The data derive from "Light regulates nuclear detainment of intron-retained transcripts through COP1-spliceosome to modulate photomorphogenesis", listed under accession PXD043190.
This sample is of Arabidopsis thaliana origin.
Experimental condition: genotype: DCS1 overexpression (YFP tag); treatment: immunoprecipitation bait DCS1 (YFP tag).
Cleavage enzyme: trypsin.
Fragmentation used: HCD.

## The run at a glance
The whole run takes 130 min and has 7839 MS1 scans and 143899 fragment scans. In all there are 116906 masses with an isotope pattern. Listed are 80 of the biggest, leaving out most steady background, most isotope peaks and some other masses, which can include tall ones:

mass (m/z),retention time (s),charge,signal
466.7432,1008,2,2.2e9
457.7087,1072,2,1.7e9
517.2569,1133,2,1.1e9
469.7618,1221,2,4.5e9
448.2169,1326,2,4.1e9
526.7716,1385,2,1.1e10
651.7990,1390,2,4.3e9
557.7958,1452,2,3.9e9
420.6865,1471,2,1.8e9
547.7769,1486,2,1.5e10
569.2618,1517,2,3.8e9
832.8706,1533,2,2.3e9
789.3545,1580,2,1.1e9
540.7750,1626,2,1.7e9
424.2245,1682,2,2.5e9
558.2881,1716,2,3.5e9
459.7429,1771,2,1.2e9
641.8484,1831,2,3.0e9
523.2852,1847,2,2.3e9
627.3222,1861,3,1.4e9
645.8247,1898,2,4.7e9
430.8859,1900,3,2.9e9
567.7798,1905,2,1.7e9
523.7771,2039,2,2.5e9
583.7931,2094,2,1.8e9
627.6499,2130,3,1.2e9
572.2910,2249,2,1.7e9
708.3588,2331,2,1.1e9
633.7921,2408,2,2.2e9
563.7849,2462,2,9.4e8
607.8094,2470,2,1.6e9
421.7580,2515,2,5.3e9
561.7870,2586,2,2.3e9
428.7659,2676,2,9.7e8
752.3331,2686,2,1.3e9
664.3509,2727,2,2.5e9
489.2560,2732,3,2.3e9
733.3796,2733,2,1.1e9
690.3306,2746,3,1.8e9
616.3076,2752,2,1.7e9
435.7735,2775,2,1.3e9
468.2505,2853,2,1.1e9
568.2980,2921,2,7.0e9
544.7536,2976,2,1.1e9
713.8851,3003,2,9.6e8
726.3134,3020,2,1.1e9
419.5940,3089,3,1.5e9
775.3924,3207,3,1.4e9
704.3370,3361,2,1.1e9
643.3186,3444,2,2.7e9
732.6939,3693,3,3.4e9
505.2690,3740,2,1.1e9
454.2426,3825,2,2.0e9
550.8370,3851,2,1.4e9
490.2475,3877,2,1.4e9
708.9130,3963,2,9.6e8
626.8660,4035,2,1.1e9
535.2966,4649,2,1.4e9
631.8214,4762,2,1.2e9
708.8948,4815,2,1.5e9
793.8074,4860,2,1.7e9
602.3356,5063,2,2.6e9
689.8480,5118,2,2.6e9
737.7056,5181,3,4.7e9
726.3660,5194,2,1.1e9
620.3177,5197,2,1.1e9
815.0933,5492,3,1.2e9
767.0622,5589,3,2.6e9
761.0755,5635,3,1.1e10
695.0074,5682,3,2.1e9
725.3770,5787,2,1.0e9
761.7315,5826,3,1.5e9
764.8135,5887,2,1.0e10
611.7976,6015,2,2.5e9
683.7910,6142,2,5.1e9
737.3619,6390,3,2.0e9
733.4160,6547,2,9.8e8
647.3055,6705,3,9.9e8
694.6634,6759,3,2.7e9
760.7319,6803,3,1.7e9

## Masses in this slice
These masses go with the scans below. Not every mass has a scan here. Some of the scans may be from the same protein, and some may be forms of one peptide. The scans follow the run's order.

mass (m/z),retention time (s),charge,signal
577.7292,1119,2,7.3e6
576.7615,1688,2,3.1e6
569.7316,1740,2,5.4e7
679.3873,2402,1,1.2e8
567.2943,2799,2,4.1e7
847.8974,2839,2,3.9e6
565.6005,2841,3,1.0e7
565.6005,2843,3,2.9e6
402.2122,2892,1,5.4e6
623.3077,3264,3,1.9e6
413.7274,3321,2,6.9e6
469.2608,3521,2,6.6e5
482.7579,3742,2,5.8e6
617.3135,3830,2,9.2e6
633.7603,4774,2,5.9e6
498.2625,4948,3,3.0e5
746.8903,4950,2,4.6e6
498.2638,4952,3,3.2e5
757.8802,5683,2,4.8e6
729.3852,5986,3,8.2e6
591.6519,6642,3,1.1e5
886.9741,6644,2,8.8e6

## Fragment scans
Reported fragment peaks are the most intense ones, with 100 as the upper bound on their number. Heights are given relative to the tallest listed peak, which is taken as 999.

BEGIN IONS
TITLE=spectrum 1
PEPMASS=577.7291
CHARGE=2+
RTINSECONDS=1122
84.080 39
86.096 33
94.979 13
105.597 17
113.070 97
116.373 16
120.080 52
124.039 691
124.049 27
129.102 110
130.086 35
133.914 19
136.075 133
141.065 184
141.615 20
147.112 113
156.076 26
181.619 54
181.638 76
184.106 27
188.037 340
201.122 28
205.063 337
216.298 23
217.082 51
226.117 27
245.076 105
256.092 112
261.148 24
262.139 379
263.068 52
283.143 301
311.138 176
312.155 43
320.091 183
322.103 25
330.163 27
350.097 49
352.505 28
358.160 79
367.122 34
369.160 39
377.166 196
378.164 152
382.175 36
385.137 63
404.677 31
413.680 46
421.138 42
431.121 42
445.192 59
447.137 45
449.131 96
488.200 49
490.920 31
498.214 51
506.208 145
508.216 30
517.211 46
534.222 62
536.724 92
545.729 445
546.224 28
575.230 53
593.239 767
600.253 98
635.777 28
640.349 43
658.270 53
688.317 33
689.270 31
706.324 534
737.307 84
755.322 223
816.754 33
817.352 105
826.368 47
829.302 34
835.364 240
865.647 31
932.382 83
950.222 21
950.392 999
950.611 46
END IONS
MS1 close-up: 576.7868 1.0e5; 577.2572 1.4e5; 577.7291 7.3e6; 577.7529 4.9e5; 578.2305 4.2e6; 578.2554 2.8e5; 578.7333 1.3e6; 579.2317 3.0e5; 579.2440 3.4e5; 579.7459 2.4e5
Annotated peaks: imm K-NH3 at 84.080; imm L/I at 86.096; y(1)-H2O at 129.102; y(1)-NH3 at 130.086; b(2)-CH4SO at 141.065; y(1) at 147.112; internal-LS at 201.122; b(2) at 205.063; internal-SE at 217.082; internal-DE at 245.076; b(3)-CH4SO at 256.092; y(2) at 262.139; internal-M[Oxidation]D at 263.068; internal-ELS-H2O at 312.155; b(3) at 320.091; internal-ELS at 330.163; internal-DEL at 358.160; y(3) at 377.166; b(4)-CH4SO at 385.137; a(4) at 421.138; b(4)-H2O at 431.121; internal-DELS at 445.192; internal-SEDD at 447.137; b(4) at 449.131; y(4)-H2O at 488.200; y(4) at 506.208; prec-CH4SO 2+ at 545.729; y(5)-H2O at 575.230; y(5) at 593.239; y(6)-H2O at 688.317; y(6) at 706.324; y(7)-H2O at 817.352; y(7) at 835.364; y(8)-H2O at 932.382; y(8) at 950.392
What it could be:
#1 GM[Oxidation]DELSEDDK (0.99)

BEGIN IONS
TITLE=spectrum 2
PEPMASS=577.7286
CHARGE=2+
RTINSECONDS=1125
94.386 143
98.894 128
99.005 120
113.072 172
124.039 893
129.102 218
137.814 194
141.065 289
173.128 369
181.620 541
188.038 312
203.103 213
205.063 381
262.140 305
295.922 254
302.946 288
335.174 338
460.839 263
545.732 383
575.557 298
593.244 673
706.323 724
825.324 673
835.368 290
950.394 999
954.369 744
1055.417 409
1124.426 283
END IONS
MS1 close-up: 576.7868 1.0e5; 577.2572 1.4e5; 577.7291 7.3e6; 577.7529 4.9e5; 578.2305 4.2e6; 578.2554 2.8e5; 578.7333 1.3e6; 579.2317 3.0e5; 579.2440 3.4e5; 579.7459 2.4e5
Same precursor as scan 1 and at about the same time. The peaks in common include that scan's b(2), y(2), y(5), y(6), y(7) and y(8).
Annotated peaks: y(1)-H2O at 129.102; b(2)-CH4SO at 141.065; b(2) at 205.063; y(2) at 262.140; prec-CH4SO 2+ at 545.732; y(5) at 593.244; y(6) at 706.323; y(7) at 835.368; y(8) at 950.394
What it could be:
#1 GM[Oxidation]DELSEDDK (0.99)

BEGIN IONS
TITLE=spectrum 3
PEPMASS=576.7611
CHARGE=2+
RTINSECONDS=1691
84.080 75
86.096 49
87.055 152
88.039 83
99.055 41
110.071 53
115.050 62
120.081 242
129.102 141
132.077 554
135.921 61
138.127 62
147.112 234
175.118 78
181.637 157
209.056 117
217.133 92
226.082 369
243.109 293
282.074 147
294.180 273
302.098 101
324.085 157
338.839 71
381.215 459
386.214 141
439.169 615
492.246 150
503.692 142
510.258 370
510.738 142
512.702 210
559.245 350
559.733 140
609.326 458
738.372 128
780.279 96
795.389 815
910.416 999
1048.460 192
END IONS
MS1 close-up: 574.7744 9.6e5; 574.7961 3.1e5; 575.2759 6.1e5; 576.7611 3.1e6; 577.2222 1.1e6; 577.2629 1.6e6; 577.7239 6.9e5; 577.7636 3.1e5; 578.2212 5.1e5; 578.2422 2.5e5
Annotated peaks: imm K-NH3 at 84.080; a(1) at 87.055; imm D at 88.039; imm F at 120.081; y(1)-H2O at 129.102; y(1) at 147.112; b(2)-NH3 at 226.082; b(2) at 243.109; y(2) at 294.180; internal-DGE at 302.098; y(3) at 381.215; y(4)-H2O at 492.246; y(4) at 510.258; y(9)-H2O 2+ at 510.738; y(5) at 609.326; y(6) at 738.372; y(7) at 795.389; y(8) at 910.416
What it could be:
#1 NQDGEVESFK (0.99)

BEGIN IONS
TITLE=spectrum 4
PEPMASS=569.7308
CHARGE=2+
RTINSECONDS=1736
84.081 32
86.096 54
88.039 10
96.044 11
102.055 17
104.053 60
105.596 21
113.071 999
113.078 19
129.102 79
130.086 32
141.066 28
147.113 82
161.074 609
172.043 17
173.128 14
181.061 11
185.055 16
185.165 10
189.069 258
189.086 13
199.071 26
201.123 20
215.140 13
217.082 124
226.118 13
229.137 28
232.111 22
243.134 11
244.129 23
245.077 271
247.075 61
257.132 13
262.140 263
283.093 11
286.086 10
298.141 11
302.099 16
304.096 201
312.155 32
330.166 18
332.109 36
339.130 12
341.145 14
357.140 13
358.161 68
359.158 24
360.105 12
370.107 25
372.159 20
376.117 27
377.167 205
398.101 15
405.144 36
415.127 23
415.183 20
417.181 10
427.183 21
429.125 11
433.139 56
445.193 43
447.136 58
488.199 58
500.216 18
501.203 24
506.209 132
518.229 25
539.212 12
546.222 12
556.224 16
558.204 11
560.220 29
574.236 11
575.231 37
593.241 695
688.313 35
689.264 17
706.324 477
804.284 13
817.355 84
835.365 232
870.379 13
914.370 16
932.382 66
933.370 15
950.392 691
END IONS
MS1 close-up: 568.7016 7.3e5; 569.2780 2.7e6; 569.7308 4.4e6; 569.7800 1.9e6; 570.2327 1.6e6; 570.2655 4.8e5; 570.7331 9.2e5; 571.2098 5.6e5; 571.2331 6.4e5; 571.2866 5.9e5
Relative to scan 2, this peptide measures about 16.00 Da lighter. Recurring here: scan 2's y(2), y(5), y(6), y(7) and y(8). Shifted by that mass: scan 2's b(2) to 189.069.
Annotated peaks: imm K-NH3 at 84.081; imm L/I at 86.096; imm D at 88.039; imm E at 102.055; imm M at 104.053; y(1)-H2O at 129.102; y(1)-NH3 at 130.086; y(1) at 147.113; a(2) at 161.074; internal-LS-CO at 173.128; b(2) at 189.069; internal-SE-CO at 189.086; internal-SE-H2O at 199.071; internal-LS at 201.123; internal-EL-CO at 215.140; internal-SE at 217.082; internal-EL at 243.134; y(2)-H2O at 244.129; internal-DE at 245.077; internal-MD at 247.075; y(2) at 262.140; b(3)-H2O at 286.086; b(3) at 304.096; internal-ELS-H2O at 312.155; internal-ELS at 330.166; internal-SED at 332.109; internal-DEL at 358.161; y(3)-H2O at 359.158; internal-EDD at 360.105; internal-MDE at 376.117; y(3) at 377.167; a(4) at 405.144; b(4)-H2O at 415.127; b(4) at 433.139; internal-DELS at 445.193; internal-SEDD at 447.136; y(4)-H2O at 488.199; y(4) at 506.209; a(5) at 518.229; b(5) at 546.222; y(5)-H2O at 575.231; y(5) at 593.241; y(6)-H2O at 688.313; y(6) at 706.324; y(7)-H2O at 817.355; y(7) at 835.365; y(8)-H2O at 932.382; y(8)-NH3 at 933.370; y(8) at 950.392
What it could be:
#1 GMDELSEDDK (0.99)

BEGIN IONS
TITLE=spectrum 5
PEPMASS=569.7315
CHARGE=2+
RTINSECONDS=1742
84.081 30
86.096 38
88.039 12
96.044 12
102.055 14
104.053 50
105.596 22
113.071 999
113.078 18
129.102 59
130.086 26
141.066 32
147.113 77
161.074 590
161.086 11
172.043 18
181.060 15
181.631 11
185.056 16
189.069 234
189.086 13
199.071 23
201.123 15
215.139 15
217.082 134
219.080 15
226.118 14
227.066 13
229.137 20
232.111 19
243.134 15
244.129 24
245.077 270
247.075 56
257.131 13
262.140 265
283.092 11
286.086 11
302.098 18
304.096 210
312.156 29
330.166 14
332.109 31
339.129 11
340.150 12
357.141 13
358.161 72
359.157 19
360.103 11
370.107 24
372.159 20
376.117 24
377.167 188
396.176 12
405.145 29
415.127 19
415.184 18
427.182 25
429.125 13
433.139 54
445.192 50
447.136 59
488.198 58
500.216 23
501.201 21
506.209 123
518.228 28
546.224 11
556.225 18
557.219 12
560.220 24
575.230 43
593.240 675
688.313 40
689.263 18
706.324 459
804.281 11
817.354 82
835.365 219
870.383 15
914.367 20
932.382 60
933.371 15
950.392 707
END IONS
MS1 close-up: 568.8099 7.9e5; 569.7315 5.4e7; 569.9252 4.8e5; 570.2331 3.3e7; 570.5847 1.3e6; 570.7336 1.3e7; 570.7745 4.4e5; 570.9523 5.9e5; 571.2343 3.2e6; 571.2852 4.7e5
Same precursor as scan 4 and at about the same time. Shared peaks include that scan's y(1), y(2), y(3), y(4), y(5), y(6), y(7) and y(8).
Annotated peaks: imm K-NH3 at 84.081; imm L/I at 86.096; imm D at 88.039; imm E at 102.055; imm M at 104.053; y(1)-H2O at 129.102; y(1)-NH3 at 130.086; y(1) at 147.113; a(2) at 161.074; b(2) at 189.069; internal-SE-CO at 189.086; internal-SE-H2O at 199.071; internal-LS at 201.123; internal-EL-CO at 215.139; internal-SE at 217.082; internal-MD-CO at 219.080; internal-DE-H2O at 227.066; internal-EL at 243.134; y(2)-H2O at 244.129; internal-DE at 245.077; internal-MD at 247.075; y(2) at 262.140; b(3)-H2O at 286.086; b(3) at 304.096; internal-ELS-H2O at 312.156; internal-ELS at 330.166; internal-SED at 332.109; internal-DEL-H2O at 340.150; internal-DEL at 358.161; y(3)-H2O at 359.157; internal-EDD at 360.103; internal-MDE at 376.117; y(3) at 377.167; a(4) at 405.145; b(4)-H2O at 415.127; b(4) at 433.139; internal-DELS at 445.192; internal-SEDD at 447.136; y(4)-H2O at 488.198; y(4) at 506.209; a(5) at 518.228; b(5) at 546.224; y(5)-H2O at 575.230; y(5) at 593.240; y(6)-H2O at 688.313; y(6) at 706.324; y(7)-H2O at 817.354; y(7) at 835.365; y(8)-H2O at 932.382; y(8)-NH3 at 933.371; y(8) at 950.392
What it could be:
#1 GMDELSEDDK (0.99)

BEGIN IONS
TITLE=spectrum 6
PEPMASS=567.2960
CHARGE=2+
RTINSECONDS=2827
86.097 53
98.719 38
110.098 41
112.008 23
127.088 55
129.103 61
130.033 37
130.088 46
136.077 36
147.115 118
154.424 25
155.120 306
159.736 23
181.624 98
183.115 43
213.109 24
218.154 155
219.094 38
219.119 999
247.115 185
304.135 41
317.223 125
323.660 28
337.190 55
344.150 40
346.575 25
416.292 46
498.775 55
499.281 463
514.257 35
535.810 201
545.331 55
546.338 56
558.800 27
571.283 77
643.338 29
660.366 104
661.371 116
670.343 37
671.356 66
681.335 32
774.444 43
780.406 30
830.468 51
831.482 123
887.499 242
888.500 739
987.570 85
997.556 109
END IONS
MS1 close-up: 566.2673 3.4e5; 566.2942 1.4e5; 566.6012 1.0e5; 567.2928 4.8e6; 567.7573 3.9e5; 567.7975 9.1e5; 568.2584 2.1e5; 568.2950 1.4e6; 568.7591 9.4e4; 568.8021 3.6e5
Annotated peaks: imm L/I at 86.097; y(1)-H2O at 129.103; y(1)-NH3 at 130.088; y(1) at 147.115; b(2)-CH4SO at 183.115; y(2) at 218.154; a(2) at 219.119; b(2) at 247.115; b(3) at 304.135; y(3) at 317.223; internal-DEV at 344.150; y(4) at 416.292; y(5) at 545.331; prec-NH3 2+ at 558.800; y(6)-NH3 at 643.338; y(6) at 660.366; y(8) at 830.468; y(9) at 887.499
What it could be:
#1 M[Oxidation]VGGIDEVVAK (0.99)

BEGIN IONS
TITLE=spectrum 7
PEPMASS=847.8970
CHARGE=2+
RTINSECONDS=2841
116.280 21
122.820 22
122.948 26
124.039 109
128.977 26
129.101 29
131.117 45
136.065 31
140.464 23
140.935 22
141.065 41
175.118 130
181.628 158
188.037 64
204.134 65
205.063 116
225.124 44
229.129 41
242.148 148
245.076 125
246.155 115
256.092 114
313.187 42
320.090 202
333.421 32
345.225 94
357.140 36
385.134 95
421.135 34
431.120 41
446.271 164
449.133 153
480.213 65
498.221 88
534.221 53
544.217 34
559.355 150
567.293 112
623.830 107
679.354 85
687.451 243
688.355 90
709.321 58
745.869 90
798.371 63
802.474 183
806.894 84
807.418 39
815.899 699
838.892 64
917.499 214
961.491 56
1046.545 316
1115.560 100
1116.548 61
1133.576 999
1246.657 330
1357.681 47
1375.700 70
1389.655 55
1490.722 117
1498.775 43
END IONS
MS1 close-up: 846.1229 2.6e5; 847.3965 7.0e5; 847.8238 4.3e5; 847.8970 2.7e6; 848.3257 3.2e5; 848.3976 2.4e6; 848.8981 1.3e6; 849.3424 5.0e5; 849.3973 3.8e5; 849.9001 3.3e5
Relative to scan 1, this peptide measures about 540.34 Da heavier. Shared peaks include scan 1's b(2), b(3) and b(4). Moved by the same mass: that scan's y(1) to 687.451 (y(6) here), y(2) to 802.474 (y(7) here), y(3) to 917.499 (y(8) here), y(4) to 1046.545 (y(9) here), y(5) to 1133.576 (y(10) here).
Annotated peaks: b(2)-CH4SO at 141.065; y(1) at 175.118; b(2) at 205.063; y(2)-NH3 at 229.129; internal-DE at 245.076; y(2) at 246.155; b(3)-CH4SO at 256.092; b(3) at 320.090; y(3) at 345.225; b(4)-CH4SO at 385.134; a(4) at 421.135; b(4)-H2O at 431.120; y(4) at 446.271; b(4) at 449.133; b(5)-CH4SO at 498.221; y(5) at 559.355; y(10) 2+ at 567.293; y(11) 2+ at 623.830; y(12)-H2O 2+ at 679.354; y(6) at 687.451; y(12) 2+ at 688.355; y(13) 2+ at 745.869; y(7) at 802.474; prec-CH4SO 2+ at 815.899; prec-H2O 2+ at 838.892; y(8) at 917.499; y(9) at 1046.545; y(10)-H2O at 1115.560; y(10)-NH3 at 1116.548; y(10) at 1133.576; y(11) at 1246.657; y(12)-H2O at 1357.681; y(12) at 1375.700; y(13) at 1490.722
What it could be:
#1 GM[Oxidation]DELSEDDKLTVAR (0.99)

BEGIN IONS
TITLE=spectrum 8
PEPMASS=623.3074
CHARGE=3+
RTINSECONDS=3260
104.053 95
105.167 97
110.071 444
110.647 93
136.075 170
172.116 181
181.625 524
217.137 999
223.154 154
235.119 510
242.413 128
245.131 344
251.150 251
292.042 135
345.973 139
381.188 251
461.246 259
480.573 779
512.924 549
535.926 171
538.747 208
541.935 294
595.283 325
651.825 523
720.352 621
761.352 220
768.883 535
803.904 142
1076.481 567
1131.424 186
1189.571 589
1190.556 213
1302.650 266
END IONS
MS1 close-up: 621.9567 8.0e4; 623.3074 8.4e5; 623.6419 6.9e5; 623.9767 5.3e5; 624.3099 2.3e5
Annotated peaks: imm M at 104.053; imm H at 110.071; imm Y at 136.075; a(2) at 217.137; internal-HI-CO at 223.154; internal-PH at 235.119; b(2) at 245.131; internal-HI at 251.150; y(6) 2+ at 381.188; y(4) at 461.246; y(13) 3+ at 512.924; y(9) 2+ at 538.747; y(14) 3+ at 541.935; y(10) 2+ at 595.283; y(11) 2+ at 651.825; y(12) 2+ at 720.352; b(13) 2+ at 761.352; y(13) 2+ at 768.883; y(9) at 1076.481; y(10) at 1189.571; y(11) at 1302.650
What it could be:
#1 MLSPHILGEEHYNTAR (0.99)

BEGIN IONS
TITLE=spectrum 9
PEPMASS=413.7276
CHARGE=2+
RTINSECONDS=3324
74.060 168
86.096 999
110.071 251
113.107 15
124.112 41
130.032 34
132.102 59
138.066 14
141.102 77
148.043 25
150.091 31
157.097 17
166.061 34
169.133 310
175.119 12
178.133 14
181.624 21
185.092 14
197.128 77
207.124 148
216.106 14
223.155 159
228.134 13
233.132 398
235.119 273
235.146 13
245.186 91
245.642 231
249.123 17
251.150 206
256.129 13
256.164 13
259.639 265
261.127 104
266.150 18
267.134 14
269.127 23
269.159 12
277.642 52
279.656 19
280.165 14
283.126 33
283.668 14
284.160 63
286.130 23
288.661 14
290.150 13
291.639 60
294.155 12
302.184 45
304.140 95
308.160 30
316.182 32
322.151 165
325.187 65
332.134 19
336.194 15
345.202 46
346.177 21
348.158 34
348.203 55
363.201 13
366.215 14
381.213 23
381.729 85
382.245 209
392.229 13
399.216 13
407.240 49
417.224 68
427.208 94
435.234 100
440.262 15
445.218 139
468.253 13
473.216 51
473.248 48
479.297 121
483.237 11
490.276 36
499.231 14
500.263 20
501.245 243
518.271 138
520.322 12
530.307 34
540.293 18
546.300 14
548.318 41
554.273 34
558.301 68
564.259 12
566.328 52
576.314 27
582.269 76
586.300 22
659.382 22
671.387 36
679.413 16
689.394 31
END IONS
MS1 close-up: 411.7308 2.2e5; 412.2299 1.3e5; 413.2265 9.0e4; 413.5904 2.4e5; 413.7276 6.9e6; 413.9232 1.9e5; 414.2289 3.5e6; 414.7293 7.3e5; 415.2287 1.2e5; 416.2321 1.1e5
Annotated peaks: imm L/I at 86.096; imm H at 110.071; y(1) at 132.102; b(2)-CH4SO at 197.128; a(2) at 233.132; y(2) at 245.186; b(2) at 261.127; y(5) 2+ at 283.668; b(3)-CH4SO at 284.160; b(5) 2+ at 291.639; internal-SPH-H2O at 304.140; internal-SPH at 322.151; b(3) at 348.158; internal-PHI at 348.203; b(4)-CH4SO at 381.213; prec-CH4SO 2+ at 381.729; y(3) at 382.245; internal-LSPH at 435.234; y(4) at 479.297; b(5)-CH4SO at 518.271; y(5)-H2O at 548.318; a(5) at 554.273; b(5)-H2O at 564.259; y(5) at 566.328; b(5) at 582.269; y(6) at 679.413
What it could be:
#1 M[Oxidation]LSPHIL (0.99)

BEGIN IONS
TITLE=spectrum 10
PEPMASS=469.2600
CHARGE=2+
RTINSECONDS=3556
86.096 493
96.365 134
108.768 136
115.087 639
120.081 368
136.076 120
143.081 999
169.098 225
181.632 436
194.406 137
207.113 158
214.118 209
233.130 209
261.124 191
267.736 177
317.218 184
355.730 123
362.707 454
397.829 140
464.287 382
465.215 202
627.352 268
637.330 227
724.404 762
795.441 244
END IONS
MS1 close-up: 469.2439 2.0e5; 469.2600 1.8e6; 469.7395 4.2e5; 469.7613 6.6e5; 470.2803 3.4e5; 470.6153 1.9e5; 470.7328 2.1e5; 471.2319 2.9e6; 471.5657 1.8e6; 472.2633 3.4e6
Annotated peaks: imm L/I at 86.096; a(2) at 115.087; imm F at 120.081; imm Y at 136.076; b(2) at 143.081; internal-AP at 169.098; b(3) at 214.118; internal-PY-CO at 233.130; internal-PY at 261.124; y(3) at 317.218; y(6) 2+ at 362.707; y(4) at 464.287; internal-PYFG at 465.215; y(5) at 627.352; y(6) at 724.404; y(7) at 795.441
What it could be:
#1 AAAPYFGIK (0.95)

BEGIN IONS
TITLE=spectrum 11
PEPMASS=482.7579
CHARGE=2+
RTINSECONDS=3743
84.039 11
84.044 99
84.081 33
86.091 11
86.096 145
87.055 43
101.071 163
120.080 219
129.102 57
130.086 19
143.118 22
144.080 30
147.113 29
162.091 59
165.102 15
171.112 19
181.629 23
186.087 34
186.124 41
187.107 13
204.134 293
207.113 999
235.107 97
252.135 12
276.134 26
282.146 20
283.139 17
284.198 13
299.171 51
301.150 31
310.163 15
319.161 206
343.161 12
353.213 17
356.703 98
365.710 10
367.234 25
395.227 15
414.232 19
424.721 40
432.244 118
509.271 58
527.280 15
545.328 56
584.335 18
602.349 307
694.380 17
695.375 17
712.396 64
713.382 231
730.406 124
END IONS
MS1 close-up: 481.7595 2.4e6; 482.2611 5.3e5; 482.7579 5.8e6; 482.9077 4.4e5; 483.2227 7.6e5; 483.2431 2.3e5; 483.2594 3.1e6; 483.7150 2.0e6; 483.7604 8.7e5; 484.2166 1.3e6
Annotated peaks: imm Q-NH3 at 84.044; imm K-NH3 at 84.081; imm L/I at 86.096; imm Q at 101.071; imm F at 120.080; y(1)-H2O at 129.102; y(1)-NH3 at 130.086; internal-GL-CO at 143.118; y(1) at 147.113; internal-GL at 171.112; internal-QG at 186.087; y(2)-H2O at 186.124; y(2)-NH3 at 187.107; y(2) at 204.134; a(2) at 207.113; b(2) at 235.107; internal-FQ at 276.134; internal-GLL at 284.198; internal-QGL at 299.171; y(3)-H2O at 301.150; y(3) at 319.161; y(7)-H2O 2+ at 356.703; y(7) 2+ at 365.710; y(4)-H2O at 414.232; y(4) at 432.244; y(5) at 545.328; y(6)-H2O at 584.335; y(6) at 602.349; y(7)-H2O at 712.396; y(7)-NH3 at 713.382; y(7) at 730.406
What it could be:
#1 SFQGLLDGK (0.99)

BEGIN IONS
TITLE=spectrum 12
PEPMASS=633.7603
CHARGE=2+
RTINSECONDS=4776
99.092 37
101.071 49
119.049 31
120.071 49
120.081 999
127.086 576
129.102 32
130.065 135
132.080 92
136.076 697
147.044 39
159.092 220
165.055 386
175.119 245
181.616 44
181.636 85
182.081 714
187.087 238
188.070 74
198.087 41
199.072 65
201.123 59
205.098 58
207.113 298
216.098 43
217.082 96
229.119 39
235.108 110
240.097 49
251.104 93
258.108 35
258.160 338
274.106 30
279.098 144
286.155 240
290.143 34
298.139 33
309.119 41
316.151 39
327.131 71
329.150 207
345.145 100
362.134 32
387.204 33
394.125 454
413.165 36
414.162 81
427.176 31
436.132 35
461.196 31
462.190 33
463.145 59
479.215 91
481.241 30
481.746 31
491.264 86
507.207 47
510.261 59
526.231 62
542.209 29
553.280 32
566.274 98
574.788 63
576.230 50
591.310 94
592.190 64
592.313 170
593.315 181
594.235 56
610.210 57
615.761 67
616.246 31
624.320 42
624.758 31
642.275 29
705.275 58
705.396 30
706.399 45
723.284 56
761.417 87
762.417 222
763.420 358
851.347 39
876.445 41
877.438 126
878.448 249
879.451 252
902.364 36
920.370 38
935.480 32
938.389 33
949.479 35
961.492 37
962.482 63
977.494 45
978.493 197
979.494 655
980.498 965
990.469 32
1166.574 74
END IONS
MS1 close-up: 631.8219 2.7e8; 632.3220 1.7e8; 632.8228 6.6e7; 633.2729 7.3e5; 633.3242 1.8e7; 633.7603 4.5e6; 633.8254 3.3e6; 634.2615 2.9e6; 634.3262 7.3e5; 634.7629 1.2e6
Annotated peaks: imm Q at 101.071; imm F at 120.081; imm Y at 136.076; y(1) at 182.081; a(2) at 251.104; b(2) at 279.098; internal-DLS-H2O at 298.139; internal-DLS at 316.151; y(2) at 329.150; b(3) at 394.125; a(4) at 479.215; b(4) at 507.207; y(4)-H2O at 526.231; b(5)-H2O at 576.230; b(5) at 594.235; prec-H2O 2+ at 624.758; b(6)-H2O at 705.275; b(6) at 723.284; b(7) at 851.347; b(8)-H2O at 920.370
What it could be:
#1 YDDLSEQSFY (0.99)

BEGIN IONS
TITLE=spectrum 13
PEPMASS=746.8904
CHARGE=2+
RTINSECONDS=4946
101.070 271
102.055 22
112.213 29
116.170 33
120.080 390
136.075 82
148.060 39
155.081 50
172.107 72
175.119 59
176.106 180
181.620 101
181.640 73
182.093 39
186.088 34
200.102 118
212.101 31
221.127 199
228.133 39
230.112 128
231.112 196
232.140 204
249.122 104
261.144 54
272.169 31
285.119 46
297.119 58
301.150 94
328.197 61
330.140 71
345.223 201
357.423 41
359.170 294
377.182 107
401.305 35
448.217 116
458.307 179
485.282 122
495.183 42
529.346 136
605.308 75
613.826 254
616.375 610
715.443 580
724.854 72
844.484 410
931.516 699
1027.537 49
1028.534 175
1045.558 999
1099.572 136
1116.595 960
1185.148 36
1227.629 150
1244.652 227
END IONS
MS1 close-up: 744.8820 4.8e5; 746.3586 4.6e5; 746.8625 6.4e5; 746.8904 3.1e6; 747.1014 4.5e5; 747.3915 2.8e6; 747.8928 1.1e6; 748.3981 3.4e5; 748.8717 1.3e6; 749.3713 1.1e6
Annotated peaks: imm Q at 101.070; imm E at 102.055; imm F at 120.080; internal-QA-CO at 172.107; y(1) at 175.119; internal-AN at 186.088; internal-QA at 200.102; internal-TQ-H2O at 212.101; a(2) at 221.127; internal-TQ at 230.112; b(2)-H2O at 231.112; y(2) at 232.140; b(2) at 249.122; internal-TQA at 301.150; y(3)-NH3 at 328.197; y(3) at 345.223; b(3)-H2O at 359.170; b(3) at 377.182; b(4) at 448.217; y(4) at 458.307; y(5) at 529.346; y(12)-H2O 2+ at 613.826; y(6) at 616.375; y(7) at 715.443; y(8) at 844.484; y(9) at 931.516; y(10)-NH3 at 1028.534; y(10) at 1045.558; y(11)-NH3 at 1099.572; y(11) at 1116.595; y(12)-NH3 at 1227.629; y(12) at 1244.652
What it could be:
#1 FTQANSEVSALLGR (0.99)

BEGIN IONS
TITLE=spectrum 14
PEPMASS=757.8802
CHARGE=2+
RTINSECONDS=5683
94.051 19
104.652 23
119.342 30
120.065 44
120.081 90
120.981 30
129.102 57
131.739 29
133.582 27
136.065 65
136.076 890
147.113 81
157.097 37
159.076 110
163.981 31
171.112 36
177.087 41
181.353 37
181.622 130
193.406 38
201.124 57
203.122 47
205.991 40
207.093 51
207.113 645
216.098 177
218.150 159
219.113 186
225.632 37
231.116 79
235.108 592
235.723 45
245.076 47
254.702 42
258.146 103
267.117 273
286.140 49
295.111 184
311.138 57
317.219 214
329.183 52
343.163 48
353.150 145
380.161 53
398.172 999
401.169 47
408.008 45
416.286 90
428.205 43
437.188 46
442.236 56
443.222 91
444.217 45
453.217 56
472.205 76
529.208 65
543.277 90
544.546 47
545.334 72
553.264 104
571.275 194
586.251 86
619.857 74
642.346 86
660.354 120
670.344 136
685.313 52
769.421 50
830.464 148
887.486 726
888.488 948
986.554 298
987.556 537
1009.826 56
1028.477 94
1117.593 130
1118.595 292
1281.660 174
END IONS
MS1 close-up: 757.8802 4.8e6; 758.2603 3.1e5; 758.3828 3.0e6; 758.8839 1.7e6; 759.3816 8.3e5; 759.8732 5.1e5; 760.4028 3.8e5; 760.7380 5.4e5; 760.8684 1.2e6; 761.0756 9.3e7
Compared with scan 6, this peptide measures about 381.17 Da heavier. Shared peaks include scan 6's y(1), y(2), y(3), y(4), y(5), y(6), y(8) and y(9).
Annotated peaks: imm F at 120.081; y(1)-H2O at 129.102; imm Y at 136.076; y(1) at 147.113; internal-VG at 157.097; internal-GI at 171.112; y(2)-NH3 at 201.124; internal-MV-CO at 203.122; a(2) at 207.113; y(2) at 218.150; internal-MV at 231.116; b(2) at 235.108; internal-DE at 245.076; internal-YM-CO at 267.117; internal-GID at 286.140; internal-YM at 295.111; internal-FY at 311.138; y(3) at 317.219; internal-GGID at 343.163; b(3)-H2O at 380.161; b(3) at 398.172; y(4) at 416.286; b(4) at 529.208; y(5) at 545.334; y(6)-H2O at 642.346; y(6) at 660.354; y(8) at 830.464; y(9) at 887.486; y(10) at 986.554; y(11) at 1117.593
What it could be:
#1 SFYMVGGIDEVVAK (0.99)

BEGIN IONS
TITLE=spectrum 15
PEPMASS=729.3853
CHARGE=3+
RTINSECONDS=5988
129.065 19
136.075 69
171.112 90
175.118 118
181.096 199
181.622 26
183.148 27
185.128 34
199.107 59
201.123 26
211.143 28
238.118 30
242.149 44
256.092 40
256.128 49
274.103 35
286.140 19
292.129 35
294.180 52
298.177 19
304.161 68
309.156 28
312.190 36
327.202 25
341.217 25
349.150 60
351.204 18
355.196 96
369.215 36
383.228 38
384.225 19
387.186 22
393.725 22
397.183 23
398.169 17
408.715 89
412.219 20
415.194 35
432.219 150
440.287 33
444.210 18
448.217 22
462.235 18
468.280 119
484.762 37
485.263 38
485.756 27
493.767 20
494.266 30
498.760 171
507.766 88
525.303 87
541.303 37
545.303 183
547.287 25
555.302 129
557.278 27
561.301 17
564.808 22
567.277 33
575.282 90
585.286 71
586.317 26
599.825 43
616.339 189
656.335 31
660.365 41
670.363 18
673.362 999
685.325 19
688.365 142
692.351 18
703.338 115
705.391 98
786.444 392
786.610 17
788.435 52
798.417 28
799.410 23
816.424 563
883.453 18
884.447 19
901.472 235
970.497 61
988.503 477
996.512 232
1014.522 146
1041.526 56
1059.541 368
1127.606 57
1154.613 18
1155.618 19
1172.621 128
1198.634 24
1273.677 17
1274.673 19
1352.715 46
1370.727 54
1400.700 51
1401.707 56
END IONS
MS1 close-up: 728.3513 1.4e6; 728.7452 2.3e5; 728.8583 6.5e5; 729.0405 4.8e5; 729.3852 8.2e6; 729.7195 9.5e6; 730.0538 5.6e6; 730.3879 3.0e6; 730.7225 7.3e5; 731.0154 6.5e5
Annotated peaks: internal-GA at 129.065; imm Y at 136.075; internal-AV at 171.112; y(1) at 175.118; internal-PT-H2O at 181.096; a(2) at 183.148; internal-LA at 185.128; internal-PT at 199.107; b(2) at 211.143; internal-PSA-H2O at 238.118; internal-LQ at 242.149; internal-ASD-H2O at 256.092; internal-PSA at 256.128; internal-ASD at 274.103; internal-DLG at 286.140; internal-YQ at 292.129; internal-PTL-H2O at 294.180; b(3) at 298.177; y(2) at 304.161; internal-PTL at 312.190; a(4) at 341.217; internal-GYQ at 349.150; b(4)-H2O at 351.204; internal-PSAV at 355.196; b(4) at 369.215; internal-PTLA at 383.228; internal-LASD at 387.186; y(7) 2+ at 393.725; internal-PSAVG at 412.219; y(3)-NH3 at 415.194; y(3) at 432.219; a(5) at 440.287; internal-VGYQ at 448.217; b(5) at 468.280; b(6) at 525.303; y(4) at 545.303; internal-PSAVGY at 575.282; internal-PTLASD at 585.286; y(5) at 616.339; y(6)-NH3 at 656.335; a(7) at 660.365; y(6) at 673.362; b(7) at 688.365; y(7) at 786.444; b(8)-H2O at 798.417; b(8) at 816.424; y(8)-H2O at 883.453; y(8)-NH3 at 884.447; y(8) at 901.472; y(9)-H2O at 970.497; y(9) at 988.503; b(10)-H2O at 996.512; b(10) at 1014.522; y(10)-H2O at 1041.526; y(10) at 1059.541; b(11) at 1127.606; y(11)-H2O at 1154.613; y(11)-H2O iso1 at 1155.618; y(11) at 1172.621; b(12) at 1198.634; y(12) at 1273.677; y(12) iso1 at 1274.673; y(13)-H2O at 1352.715; y(13) at 1370.727; b(14) at 1400.700; b(14) iso1 at 1401.707
What it could be:
#1 IPSAVGYQPTLASDLGALQER (0.98)

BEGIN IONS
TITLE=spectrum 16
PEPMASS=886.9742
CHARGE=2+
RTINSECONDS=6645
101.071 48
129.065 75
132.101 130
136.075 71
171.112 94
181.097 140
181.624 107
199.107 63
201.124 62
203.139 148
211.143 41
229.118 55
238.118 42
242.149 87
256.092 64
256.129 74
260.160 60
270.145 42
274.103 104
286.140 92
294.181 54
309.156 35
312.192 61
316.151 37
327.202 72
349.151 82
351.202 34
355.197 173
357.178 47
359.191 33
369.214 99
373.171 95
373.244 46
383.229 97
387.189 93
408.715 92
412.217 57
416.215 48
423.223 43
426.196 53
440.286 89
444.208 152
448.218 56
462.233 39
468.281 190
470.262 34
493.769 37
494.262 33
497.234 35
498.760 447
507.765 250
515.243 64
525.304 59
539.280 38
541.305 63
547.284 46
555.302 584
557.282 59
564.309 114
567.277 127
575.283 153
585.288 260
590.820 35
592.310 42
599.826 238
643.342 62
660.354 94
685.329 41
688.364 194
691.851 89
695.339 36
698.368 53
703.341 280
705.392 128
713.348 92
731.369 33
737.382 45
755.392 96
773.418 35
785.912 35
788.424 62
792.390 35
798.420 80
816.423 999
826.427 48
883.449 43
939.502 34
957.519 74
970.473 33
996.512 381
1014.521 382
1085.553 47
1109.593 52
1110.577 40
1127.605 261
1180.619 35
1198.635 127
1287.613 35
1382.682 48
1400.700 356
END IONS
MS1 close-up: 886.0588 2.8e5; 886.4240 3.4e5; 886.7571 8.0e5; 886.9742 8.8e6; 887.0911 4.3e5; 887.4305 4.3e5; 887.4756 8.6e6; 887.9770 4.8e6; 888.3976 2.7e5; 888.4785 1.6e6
Relative to scan 15, this peptide measures about 413.20 Da lighter. The peaks in common include scan 15's b(5), b(6), b(7), b(8), b(10), b(11), b(12) and b(14). Shifted by that mass: that scan's y(4) to 132.101 (y(1) here), y(5) to 203.139 (y(2) here), y(6) to 260.160 (y(3) here), y(7) to 373.244 (y(4) here), y(13) to 957.519 (y(10) here).
Annotated peaks: imm Q at 101.071; y(1) at 132.101; imm Y at 136.075; y(2) at 203.139; b(2) at 211.143; internal-PSA-H2O at 238.118; y(3)-H2O at 242.149; internal-ASD-H2O at 256.092; internal-PSA at 256.129; y(3) at 260.160; internal-ASD at 274.103; internal-DLG at 286.140; internal-PTL-H2O at 294.181; internal-PTL at 312.192; internal-SDL at 316.151; internal-GYQ at 349.151; b(4)-H2O at 351.202; internal-PSAV at 355.197; internal-DLGA at 357.178; b(4) at 369.214; internal-SDLG at 373.171; y(4) at 373.244; internal-PTLA at 383.229; internal-LASD at 387.189; internal-PSAVG at 412.217; a(5) at 440.286; internal-VGYQ at 448.218; b(5) at 468.281; y(5)-H2O at 470.262; b(6) at 525.304; internal-PSAVGY at 575.283; internal-PTLASD at 585.288; b(7) at 688.364; a(8) at 788.424; b(8) at 816.423; y(10) at 957.519; b(10)-H2O at 996.512; b(10) at 1014.521; b(11)-H2O at 1109.593; b(11)-NH3 at 1110.577; b(11) at 1127.605; b(12) at 1198.635; b(14)-H2O at 1382.682; b(14) at 1400.700
What it could be:
#1 IPSAVGYQPTLASDLGAL (0.95)

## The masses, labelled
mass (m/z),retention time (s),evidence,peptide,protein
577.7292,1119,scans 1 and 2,GM[Oxidation]DELSEDDK,At5g08670 (or a close relative)
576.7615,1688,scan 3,NQDGEVESFK,NUDT20
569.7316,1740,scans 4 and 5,GMDELSEDDK,At5g08670 (or a close relative)
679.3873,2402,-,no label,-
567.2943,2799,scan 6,M[Oxidation]VGGIDEVVAK,At5g08670 (or a close relative)
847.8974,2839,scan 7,GM[Oxidation]DELSEDDKLTVAR,At5g08670 (or a close relative)
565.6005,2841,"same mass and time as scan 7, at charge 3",GM[Oxidation]DELSEDDKLTVAR,At5g08670 (or a close relative)
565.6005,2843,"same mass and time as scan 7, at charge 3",GM[Oxidation]DELSEDDKLTVAR,At5g08670 (or a close relative)
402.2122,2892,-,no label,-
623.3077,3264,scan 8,MLSPHILGEEHYNTAR,At5g08670 (or a close relative)
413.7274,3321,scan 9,M[Oxidation]LSPHIL,At5g08670 (or a close relative)
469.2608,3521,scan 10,AAAPYFGIK,NUDT20 (or a close relative)
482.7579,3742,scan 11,SFQGLLDGK,At5g08670 (or a close relative)
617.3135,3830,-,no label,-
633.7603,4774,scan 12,YDDLSEQSFY,At5g08670 (or a close relative)
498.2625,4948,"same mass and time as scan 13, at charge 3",FTQANSEVSALLGR,At5g08670 (or a close relative)
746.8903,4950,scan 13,FTQANSEVSALLGR,At5g08670 (or a close relative)
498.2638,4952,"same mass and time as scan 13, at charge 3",FTQANSEVSALLGR,At5g08670 (or a close relative)
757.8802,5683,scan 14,SFYMVGGIDEVVAK,At5g08670 (or a close relative)
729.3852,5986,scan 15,IPSAVGYQPTLASDLGALQER,At5g08670 (or a close relative)
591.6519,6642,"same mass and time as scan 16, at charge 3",IPSAVGYQPTLASDLGAL,At5g08670 (or a close relative)
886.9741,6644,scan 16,IPSAVGYQPTLASDLGAL,At5g08670 (or a close relative)

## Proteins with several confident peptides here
- Scans 1, 2, 4, 5, 6, 7, 8, 9, 11, 12, 13, 14, 15 and 16: 11 peptides of ATP synthase subunit beta-1, mitochondrial (At5g08670, P83483). These scans cover residues 338-372, 434-449, 469-483 and 517-546 of its 556 residues. Each could also come from a close relative.
- Scans 3 and 10: 2 peptides of Nudix hydrolase 20, chloroplastic (NUDT20, Q8VXZ0). These scans cover residues 196-204 and 310-319 of its 374 residues. 1 of the peptides could also come from a close relative.